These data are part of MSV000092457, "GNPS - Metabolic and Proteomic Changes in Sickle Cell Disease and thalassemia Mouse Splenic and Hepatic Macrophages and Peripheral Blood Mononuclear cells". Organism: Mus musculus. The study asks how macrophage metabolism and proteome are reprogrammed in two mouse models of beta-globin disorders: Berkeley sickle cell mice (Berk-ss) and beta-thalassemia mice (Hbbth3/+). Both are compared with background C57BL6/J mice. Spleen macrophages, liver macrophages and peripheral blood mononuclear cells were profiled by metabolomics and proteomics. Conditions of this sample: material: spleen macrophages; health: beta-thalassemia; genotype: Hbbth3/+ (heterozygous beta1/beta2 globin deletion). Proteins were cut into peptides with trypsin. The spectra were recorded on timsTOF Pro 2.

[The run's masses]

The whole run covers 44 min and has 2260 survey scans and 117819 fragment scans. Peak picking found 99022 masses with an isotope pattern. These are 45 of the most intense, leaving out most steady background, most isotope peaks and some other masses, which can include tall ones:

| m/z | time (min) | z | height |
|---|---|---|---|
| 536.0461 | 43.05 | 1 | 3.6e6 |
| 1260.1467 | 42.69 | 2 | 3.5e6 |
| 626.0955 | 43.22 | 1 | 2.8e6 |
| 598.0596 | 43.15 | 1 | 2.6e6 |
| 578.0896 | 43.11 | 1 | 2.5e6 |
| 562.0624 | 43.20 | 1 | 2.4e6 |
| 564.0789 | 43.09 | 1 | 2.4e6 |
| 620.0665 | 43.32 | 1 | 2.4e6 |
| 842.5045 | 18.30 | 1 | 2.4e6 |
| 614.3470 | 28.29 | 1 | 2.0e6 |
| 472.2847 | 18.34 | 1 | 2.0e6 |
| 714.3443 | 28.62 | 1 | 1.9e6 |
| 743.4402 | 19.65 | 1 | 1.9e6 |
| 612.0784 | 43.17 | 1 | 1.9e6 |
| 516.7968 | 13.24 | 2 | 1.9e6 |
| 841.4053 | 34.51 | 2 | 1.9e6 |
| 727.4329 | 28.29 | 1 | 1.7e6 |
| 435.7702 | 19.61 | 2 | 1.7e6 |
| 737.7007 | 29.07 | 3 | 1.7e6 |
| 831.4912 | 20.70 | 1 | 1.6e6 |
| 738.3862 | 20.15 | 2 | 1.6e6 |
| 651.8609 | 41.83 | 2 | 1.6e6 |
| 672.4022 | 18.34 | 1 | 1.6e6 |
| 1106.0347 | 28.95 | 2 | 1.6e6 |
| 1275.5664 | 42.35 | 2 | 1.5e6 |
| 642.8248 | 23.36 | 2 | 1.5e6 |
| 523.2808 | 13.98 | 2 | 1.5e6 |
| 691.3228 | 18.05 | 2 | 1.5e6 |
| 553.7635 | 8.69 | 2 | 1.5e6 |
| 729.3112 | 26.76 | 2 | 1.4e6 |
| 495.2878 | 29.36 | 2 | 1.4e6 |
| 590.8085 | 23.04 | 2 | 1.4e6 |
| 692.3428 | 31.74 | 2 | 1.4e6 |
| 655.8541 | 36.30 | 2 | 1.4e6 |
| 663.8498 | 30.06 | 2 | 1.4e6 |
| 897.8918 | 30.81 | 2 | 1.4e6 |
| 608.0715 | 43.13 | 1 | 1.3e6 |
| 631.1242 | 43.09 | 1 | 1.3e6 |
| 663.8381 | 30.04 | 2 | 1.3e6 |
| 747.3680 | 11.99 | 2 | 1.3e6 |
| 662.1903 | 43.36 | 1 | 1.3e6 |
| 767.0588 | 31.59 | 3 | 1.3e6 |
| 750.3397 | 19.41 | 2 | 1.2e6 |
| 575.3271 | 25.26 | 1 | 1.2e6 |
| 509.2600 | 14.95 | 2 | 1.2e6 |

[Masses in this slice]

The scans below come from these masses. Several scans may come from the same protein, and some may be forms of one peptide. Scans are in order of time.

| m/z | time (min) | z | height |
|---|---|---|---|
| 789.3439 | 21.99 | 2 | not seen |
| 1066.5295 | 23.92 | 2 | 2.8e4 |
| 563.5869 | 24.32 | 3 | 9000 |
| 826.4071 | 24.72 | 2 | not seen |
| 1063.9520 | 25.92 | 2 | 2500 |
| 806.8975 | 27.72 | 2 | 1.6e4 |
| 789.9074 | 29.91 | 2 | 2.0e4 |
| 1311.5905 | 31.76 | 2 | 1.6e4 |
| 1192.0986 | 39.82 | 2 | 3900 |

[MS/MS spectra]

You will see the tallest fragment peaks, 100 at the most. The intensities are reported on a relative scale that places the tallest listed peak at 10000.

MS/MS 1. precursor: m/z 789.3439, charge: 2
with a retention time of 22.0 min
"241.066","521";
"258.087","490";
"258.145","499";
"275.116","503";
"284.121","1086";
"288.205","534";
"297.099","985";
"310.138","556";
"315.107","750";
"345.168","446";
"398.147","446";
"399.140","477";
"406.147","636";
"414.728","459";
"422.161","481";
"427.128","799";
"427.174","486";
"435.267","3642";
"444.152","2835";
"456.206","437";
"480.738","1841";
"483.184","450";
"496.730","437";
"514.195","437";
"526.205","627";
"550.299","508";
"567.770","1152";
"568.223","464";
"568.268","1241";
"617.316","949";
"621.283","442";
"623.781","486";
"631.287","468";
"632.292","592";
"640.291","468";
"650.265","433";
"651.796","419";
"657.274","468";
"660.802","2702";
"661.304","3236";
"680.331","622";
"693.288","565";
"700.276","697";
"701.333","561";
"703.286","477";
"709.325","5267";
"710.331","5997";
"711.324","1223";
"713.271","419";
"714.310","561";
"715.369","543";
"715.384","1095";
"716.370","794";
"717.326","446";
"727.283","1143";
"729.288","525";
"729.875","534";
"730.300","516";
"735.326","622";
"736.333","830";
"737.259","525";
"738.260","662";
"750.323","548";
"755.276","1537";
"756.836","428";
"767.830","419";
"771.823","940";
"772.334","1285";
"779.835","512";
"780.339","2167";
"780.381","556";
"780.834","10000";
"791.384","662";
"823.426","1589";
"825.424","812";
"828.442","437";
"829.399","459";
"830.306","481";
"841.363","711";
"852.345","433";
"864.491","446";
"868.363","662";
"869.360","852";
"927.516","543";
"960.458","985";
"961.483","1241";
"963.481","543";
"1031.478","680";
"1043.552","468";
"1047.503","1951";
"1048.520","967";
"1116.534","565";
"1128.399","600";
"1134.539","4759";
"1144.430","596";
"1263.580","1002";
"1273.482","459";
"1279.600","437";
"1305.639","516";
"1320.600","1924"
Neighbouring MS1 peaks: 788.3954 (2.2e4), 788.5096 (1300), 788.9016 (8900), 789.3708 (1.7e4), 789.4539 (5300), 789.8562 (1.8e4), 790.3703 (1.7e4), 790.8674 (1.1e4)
Marked peaks:
- b2, 258.087
- internal-PGE, 284.121
- y2, 288.205
- b3-H2O, 297.099
- b3, 315.107
- y3, 435.267
- b4, 444.152
- y7^2+, 480.738
- internal-HIC[+57.0215]D, 526.205
- y4, 550.299
- y9^2+, 567.770
- y9^2+ isotope, 568.268
- y10-NH3^2+, 623.781
- y10^2+, 632.292
- y11-H2O^2+, 651.796
- y11^2+, 660.802
- y11^2+ isotope, 661.304
- b12-H2O^2+, 693.288
- y12^2+, 709.325
- y5, 710.331
- a7, 727.283
- b7-H2O, 737.259
- b7, 755.276
- parent-H2O^2+, 780.339
- parent-NH3^2+, 780.834
- y6, 823.426
- b8, 868.363
- y7, 960.458
- y8, 1047.503
- y9-H2O, 1116.534
- y9, 1134.539
- y10, 1263.580
- y11, 1320.600
Peptide call: C[+57.0215]PGESSHIC[+57.0215]DFIR
How sure: firm

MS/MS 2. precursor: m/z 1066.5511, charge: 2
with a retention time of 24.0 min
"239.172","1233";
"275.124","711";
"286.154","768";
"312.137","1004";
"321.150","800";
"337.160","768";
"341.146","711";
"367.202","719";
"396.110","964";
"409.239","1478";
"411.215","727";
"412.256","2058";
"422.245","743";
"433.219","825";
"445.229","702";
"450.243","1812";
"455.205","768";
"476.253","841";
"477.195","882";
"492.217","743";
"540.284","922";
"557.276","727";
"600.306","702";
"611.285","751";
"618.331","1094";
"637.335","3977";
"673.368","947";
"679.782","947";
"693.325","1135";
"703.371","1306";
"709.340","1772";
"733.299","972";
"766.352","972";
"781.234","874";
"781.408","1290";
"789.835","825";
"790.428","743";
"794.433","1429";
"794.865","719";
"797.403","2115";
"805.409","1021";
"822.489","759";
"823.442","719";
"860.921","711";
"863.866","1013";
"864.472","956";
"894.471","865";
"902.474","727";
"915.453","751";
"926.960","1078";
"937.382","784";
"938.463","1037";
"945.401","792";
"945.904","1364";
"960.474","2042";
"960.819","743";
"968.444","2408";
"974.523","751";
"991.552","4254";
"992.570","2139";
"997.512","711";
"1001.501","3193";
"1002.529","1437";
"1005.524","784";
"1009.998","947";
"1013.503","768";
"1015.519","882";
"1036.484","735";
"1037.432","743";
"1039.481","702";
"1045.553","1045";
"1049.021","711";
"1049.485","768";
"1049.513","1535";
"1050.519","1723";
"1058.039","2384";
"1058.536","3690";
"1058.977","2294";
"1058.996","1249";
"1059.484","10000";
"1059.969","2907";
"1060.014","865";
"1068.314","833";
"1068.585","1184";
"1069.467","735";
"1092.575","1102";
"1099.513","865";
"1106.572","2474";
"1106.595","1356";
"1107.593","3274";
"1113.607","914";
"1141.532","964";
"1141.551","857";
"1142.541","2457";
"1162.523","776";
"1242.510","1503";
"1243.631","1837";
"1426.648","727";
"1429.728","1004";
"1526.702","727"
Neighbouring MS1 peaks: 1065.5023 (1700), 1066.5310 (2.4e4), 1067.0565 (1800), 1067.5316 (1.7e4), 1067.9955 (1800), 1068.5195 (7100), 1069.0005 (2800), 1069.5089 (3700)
Marked peaks:
- y2-NH3, 321.150
- b4, 412.256
- b10-NH3^2+, 611.285
- b6, 703.371
- y6, 781.408
- y13^2+, 860.921
- y15^2+, 960.474
- y8-NH3, 974.523
- y8, 991.552
- y16-NH3^2+, 1001.501
- y16^2+, 1009.998
- parent-NH3^2+, 1058.039
- parent-NH3^2+ isotope, 1058.536
- y9, 1106.595
- b9, 1141.551
- y10, 1243.631
- y11, 1429.728
Peptide call: LVQAQYWHDPIKESVYR
How sure: firm

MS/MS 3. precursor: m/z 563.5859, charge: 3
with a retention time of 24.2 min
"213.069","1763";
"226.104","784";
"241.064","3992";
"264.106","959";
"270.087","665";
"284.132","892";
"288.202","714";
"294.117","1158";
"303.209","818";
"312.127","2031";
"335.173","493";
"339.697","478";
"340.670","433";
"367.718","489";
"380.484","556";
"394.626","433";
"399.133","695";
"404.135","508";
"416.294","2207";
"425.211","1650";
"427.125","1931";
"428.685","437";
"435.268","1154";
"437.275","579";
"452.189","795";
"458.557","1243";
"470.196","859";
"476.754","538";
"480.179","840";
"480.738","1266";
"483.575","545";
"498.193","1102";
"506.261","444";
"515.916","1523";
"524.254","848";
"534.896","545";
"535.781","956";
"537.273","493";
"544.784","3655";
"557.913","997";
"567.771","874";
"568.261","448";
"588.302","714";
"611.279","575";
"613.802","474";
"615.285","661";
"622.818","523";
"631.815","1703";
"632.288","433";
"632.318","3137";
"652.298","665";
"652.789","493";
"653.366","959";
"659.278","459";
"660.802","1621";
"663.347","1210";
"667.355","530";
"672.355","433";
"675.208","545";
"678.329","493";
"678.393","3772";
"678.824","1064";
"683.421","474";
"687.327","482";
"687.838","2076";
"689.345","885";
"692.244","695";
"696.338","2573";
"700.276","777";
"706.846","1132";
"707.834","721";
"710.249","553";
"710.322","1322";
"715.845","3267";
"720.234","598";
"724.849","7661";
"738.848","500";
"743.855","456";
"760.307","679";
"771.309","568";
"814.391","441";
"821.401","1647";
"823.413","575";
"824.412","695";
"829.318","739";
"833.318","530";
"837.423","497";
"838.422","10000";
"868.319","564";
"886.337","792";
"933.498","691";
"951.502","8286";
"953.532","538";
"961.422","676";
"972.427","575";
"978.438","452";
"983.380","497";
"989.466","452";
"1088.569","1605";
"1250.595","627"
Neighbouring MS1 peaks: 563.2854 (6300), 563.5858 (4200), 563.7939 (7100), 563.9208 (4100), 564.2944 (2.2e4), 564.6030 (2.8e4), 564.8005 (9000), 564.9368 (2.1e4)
Marked peaks:
- a2, 213.069
- b2, 241.064
- a3, 270.087
- internal-SSH-H2O, 294.117
- y2, 303.209
- internal-SSH, 312.127
- y5^2+, 339.697
- a4, 399.133
- y3, 416.294
- internal-SSHI, 425.211
- b4, 427.125
- y13^3+, 515.916
- y8-H2O^2+, 535.781
- y8^2+, 544.784
- parent-NH3^3+, 557.913
- y9^2+, 588.302
- y10-H2O^2+, 622.818
- y10^2+, 631.815
- y5, 678.393
- y11-H2O^2+, 687.327
- y11^2+, 696.338
- y12-H2O^2+, 715.845
- b7-H2O, 720.234
- y12^2+, 724.849
- y6-NH3, 821.401
- b8-H2O, 833.318
- y6, 838.422
- y7-H2O, 933.498
- y7, 951.502
- y8, 1088.569
Peptide call: C[+39.9949]PGESSHIC[+57.0215]DFIRK
How sure: fair

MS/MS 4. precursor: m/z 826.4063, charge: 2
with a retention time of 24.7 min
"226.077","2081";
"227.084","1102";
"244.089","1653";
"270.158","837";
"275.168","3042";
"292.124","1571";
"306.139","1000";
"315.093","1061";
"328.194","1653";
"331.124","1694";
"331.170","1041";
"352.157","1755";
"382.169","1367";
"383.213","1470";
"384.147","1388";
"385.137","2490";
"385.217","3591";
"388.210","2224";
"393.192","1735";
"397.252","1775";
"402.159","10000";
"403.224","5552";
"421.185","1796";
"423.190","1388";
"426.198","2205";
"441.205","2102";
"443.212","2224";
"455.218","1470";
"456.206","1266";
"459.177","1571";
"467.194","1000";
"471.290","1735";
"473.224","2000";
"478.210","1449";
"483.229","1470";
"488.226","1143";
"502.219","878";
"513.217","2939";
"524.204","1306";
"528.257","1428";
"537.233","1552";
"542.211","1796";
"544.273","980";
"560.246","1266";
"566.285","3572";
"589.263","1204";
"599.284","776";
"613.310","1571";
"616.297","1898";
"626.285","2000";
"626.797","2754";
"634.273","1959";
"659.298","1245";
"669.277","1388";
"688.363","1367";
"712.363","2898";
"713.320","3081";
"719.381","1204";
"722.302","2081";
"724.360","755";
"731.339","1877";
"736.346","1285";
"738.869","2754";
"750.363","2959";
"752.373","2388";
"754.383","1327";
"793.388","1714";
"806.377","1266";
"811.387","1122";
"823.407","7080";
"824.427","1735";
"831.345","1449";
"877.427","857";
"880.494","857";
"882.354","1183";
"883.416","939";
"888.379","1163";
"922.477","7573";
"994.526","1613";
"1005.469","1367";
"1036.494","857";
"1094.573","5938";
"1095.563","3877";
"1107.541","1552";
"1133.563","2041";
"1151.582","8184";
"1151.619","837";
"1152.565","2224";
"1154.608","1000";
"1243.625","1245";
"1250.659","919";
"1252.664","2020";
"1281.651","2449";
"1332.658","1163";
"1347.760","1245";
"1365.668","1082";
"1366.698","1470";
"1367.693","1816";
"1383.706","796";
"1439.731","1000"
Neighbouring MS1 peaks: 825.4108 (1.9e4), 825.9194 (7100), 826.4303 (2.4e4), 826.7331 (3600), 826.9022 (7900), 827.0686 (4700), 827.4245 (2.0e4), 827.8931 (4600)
Marked peaks:
- y2, 275.168
- internal-SQD, 331.124
- b4-H2O, 384.147
- b4-NH3, 385.137
- y3-H2O, 385.217
- b4, 402.159
- y3, 403.224
- internal-AWY, 421.185
- internal-WYQ, 478.210
- b5-H2O, 483.229
- y4, 566.285
- b7, 659.298
- b8-NH3, 713.320
- y13-NH3^2+, 738.869
- y5, 752.373
- y6-NH3, 806.377
- b9-H2O, 811.387
- y6, 823.407
- b10-NH3, 883.416
- y7, 922.477
- y9, 1094.573
- y10-H2O, 1133.563
- y10, 1151.582
- y11, 1250.659
- y12, 1365.668
Peptide call: ASQDVGTAVAWYQQK
How sure: firm

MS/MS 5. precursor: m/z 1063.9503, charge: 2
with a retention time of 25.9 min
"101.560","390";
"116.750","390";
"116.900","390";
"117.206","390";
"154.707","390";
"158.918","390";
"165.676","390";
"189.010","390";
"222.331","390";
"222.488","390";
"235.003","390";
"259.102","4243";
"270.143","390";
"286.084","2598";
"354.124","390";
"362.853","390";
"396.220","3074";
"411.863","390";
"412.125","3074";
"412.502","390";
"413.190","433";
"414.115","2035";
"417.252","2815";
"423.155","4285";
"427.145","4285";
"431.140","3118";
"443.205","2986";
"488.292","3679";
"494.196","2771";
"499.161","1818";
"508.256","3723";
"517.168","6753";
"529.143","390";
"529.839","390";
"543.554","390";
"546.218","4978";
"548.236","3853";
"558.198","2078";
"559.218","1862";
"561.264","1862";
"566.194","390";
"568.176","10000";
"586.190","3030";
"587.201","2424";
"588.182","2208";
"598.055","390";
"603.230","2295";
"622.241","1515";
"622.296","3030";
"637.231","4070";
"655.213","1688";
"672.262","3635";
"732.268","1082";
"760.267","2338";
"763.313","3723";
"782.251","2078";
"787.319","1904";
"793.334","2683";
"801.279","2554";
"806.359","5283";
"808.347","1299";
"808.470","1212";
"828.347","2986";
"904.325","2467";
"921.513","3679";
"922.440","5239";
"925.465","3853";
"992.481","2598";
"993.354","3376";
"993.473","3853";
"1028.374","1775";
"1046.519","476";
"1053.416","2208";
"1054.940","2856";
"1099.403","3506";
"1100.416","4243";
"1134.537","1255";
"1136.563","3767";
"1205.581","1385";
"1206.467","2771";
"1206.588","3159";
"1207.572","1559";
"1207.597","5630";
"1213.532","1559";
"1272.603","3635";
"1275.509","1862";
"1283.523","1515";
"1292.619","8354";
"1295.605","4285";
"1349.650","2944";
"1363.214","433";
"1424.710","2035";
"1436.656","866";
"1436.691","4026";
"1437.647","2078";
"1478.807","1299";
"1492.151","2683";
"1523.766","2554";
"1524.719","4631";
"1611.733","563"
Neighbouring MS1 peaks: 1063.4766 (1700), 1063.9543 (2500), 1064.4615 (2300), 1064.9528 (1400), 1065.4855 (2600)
Marked peaks:
- b3, 286.084
- b5-H2O, 412.125
- b6-H2O, 499.161
- b6, 517.168
- b7-H2O, 586.190
- y5, 622.296
- b9-H2O, 760.267
- y7, 808.347
- b11-H2O, 904.325
- y9, 992.481
- b12, 993.354
- parent-H2O^2+, 1054.940
- y11, 1134.537
- y12, 1205.581
- b15, 1206.467
- y13, 1292.619
- y14, 1349.650
- y15, 1436.656
Peptide call: C[+39.9949]AASGSSSSGSAAAALDADC[+57.0215]SLK
How sure: fair

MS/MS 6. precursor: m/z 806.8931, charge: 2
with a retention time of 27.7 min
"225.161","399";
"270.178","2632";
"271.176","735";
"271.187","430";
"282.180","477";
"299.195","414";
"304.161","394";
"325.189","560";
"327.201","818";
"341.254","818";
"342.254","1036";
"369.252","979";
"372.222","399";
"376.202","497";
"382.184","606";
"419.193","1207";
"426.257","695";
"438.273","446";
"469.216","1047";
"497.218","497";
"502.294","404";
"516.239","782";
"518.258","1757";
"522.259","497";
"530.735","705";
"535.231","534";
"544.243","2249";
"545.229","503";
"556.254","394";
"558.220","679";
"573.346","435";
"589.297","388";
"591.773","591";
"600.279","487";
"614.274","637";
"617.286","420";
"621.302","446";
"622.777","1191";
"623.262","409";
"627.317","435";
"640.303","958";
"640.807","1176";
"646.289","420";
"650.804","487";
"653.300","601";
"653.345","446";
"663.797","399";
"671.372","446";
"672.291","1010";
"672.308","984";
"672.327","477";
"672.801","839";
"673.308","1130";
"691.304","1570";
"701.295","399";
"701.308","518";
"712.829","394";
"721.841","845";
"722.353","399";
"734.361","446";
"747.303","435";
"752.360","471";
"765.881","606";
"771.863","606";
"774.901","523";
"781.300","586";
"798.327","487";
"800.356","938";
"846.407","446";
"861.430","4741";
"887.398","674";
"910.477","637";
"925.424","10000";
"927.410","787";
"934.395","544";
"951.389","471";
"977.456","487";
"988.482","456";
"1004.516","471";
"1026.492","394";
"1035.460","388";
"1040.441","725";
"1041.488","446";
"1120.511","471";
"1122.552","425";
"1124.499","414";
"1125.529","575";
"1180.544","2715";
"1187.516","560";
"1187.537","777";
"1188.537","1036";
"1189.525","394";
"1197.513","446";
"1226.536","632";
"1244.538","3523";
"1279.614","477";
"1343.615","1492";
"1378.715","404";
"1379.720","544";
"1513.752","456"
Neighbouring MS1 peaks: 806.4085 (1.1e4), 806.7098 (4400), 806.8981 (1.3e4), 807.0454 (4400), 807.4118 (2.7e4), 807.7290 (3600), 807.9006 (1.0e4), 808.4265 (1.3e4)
Marked peaks:
- b3, 270.178
- a4, 341.254
- b4, 369.252
- internal-PHF, 382.184
- internal-VGFD, 419.193
- internal-PHFS, 469.216
- internal-HFSY, 535.231
- y4, 544.243
- b6, 573.346
- y10^2+, 622.777
- y5-CH4SO, 627.317
- y11-NH3^2+, 663.797
- y11^2+, 672.308
- y5-H2O, 673.308
- y5, 691.304
- y12-H2O^2+, 712.829
- y12^2+, 721.841
- y7-CH4SO, 861.430
- y7, 925.424
- y8, 1040.441
- y10-CH4SO, 1180.544
- y9, 1187.516
- y10-H2O, 1226.536
- y10, 1244.538
- y11-CH4SO, 1279.614
- y11, 1343.615
Peptide call: AVVVGFDPHFSYM[+15.9949]K
How sure: firm

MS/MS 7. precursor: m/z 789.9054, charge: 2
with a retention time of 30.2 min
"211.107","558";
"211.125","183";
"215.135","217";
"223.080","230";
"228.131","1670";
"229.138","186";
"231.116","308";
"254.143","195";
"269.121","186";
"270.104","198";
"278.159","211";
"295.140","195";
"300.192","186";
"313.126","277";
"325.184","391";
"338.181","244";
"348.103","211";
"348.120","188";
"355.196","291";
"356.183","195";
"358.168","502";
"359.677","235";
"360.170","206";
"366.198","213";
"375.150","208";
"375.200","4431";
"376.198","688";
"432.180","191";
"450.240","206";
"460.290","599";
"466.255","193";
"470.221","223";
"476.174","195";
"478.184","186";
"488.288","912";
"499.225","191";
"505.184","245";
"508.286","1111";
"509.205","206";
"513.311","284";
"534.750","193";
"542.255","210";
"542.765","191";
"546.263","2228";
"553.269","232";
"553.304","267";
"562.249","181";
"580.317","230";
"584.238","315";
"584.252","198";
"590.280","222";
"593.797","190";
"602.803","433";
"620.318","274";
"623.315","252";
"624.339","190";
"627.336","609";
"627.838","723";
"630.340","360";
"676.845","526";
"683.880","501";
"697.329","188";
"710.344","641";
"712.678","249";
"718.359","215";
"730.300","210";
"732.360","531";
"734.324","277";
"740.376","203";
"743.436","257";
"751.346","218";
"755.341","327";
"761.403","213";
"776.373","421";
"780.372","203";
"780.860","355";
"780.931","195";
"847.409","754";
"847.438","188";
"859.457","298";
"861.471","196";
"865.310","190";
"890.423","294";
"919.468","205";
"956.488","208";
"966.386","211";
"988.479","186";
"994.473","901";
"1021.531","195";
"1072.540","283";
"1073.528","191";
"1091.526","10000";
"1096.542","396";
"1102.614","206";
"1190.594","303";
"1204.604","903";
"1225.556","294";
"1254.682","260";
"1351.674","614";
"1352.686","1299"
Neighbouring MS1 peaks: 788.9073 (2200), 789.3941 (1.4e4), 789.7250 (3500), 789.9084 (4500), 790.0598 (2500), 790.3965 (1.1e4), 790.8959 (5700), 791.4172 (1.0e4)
Marked peaks:
- b2-NH3, 211.107
- b2, 228.131
- y2, 338.181
- b3, 375.200
- a4, 460.290
- b4, 488.288
- y4, 508.286
- y9^2+, 546.263
- y10-H2O^2+, 593.797
- y10^2+, 602.803
- y5, 623.315
- internal-PFHSDL, 697.329
- y6, 710.344
- y12^2+, 740.376
- y7, 847.409
- b8, 956.488
- y8, 994.473
- y9-H2O, 1073.528
- y9, 1091.526
- y10, 1204.604
- y11, 1351.674
Peptide call: VQFIPFHSDLGYR
How sure: firm

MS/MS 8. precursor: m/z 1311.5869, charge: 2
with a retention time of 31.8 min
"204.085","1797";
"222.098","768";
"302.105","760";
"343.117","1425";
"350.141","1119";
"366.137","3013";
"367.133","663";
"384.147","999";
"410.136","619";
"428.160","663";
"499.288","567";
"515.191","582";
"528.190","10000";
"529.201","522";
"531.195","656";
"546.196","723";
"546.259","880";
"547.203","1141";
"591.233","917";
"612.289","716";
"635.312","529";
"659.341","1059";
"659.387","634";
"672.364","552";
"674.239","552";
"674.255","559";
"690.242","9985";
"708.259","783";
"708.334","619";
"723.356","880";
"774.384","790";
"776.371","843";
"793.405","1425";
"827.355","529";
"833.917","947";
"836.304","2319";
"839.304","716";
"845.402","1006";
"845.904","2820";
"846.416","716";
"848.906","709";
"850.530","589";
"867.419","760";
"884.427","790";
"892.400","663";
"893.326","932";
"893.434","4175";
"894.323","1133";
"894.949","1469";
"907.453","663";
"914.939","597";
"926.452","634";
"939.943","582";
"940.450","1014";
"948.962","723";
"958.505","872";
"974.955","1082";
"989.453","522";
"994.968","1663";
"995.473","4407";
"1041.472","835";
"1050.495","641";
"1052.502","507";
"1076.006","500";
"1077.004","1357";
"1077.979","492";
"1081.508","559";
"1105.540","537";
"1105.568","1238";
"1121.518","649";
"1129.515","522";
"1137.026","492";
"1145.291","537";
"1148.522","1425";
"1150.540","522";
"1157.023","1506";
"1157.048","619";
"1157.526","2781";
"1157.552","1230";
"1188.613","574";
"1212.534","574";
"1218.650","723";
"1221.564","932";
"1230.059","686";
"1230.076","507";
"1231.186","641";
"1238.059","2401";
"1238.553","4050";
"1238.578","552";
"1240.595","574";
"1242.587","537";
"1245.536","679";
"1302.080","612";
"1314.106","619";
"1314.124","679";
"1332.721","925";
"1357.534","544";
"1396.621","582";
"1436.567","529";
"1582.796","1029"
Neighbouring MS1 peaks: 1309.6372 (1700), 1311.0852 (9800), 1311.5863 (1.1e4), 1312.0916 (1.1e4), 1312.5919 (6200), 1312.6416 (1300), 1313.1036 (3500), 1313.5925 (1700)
Marked peaks:
- oxonium HexNAc, 204.085
- oxonium HexHexNAc, 366.137
- oxonium Hex2HexNAc, 528.190
- y4, 546.259
- y5, 659.341
- y6, 774.384
- y7, 845.402
- Y1^2+, 893.434
- y8, 958.505
- Y2^2+, 994.968
- Y3^2+, 1076.006
- y9, 1105.568
- Y4^2+, 1157.023
- Y4^2+ isotope, 1157.526
- y10, 1218.650
- Y5^2+, 1238.059
- Y5^2+ isotope, 1238.553
- Y0, 1582.796
Peptide call: NYSIFLADINQER, glycosylated (about 1038 Da of glycan, composition uncertain), taking the precursor as the M+1 isotope peak
How sure: good

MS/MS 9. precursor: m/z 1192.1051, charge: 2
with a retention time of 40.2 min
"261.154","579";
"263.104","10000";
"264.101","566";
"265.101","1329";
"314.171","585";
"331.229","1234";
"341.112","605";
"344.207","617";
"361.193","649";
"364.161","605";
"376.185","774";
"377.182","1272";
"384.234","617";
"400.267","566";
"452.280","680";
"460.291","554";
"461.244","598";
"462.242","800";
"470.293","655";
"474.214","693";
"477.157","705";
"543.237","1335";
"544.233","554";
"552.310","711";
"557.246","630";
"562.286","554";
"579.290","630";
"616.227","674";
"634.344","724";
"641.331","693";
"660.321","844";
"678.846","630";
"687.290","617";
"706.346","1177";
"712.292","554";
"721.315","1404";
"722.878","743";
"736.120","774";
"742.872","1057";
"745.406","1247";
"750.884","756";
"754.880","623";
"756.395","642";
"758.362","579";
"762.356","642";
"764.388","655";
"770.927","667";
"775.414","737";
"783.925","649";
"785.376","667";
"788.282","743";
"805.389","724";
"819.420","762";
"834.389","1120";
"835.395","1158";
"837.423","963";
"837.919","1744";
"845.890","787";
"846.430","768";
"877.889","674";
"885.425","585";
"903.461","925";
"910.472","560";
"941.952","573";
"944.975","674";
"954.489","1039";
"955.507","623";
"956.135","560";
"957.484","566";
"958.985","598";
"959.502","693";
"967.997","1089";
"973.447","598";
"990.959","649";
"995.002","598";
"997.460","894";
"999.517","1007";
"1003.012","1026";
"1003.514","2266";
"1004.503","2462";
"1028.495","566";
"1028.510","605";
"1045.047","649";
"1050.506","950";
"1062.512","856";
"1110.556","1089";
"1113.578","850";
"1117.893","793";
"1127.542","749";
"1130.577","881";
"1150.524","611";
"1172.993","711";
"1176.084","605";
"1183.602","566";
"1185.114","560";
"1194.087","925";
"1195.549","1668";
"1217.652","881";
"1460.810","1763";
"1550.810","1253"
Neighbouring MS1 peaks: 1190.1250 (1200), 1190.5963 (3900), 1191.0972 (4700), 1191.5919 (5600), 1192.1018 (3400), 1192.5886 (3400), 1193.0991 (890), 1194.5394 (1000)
Marked peaks:
- y3, 331.229
- b8, 721.315
- y7, 745.406
- y15^2+, 775.414
- b9, 834.389
- b9 isotope, 835.395
- b10, 997.460
- b11, 1110.556
- parent-NH3^2+, 1183.602
Peptide call: IGSGSFGDIYLGTDIAAGEEVAIK
How sure: good

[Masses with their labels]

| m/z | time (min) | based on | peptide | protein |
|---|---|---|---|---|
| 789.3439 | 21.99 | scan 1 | C[+57.0215]PGESSHIC[+57.0215]DFIR | Ppt1 |
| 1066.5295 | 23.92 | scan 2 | LVQAQYWHDPIKESVYR | Ppt1 |
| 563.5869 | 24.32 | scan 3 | C[+39.9949]PGESSHIC[+57.0215]DFIRK (uncertain) | Ppt1, if the peptide is right |
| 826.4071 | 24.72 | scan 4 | ASQDVGTAVAWYQQK | Igkv6-23 |
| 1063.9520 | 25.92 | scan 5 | C[+39.9949]AASGSSSSGSAAAALDADC[+57.0215]SLK (uncertain) | Abhd12, if the peptide is right |
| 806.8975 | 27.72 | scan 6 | AVVVGFDPHFSYM[+15.9949]K | Pgp |
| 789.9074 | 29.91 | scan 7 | VQFIPFHSDLGYR | Abhd12 |
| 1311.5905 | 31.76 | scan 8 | NYSIFLADINQER plus an N-glycan near 1038 Da; its composition is open, taking the precursor as the M+1 isotope peak | Ppt1 |
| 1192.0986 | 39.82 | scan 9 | IGSGSFGDIYLGTDIAAGEEVAIK | Csnk1d |

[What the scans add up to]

- Scans 1, 2 and 8: 3 peptides of Palmitoyl-protein thioesterase 1 (Ppt1, O88531). These scans cover residues 152-164 and 180-209 of its 306 residues. Scan 3 may belong here too.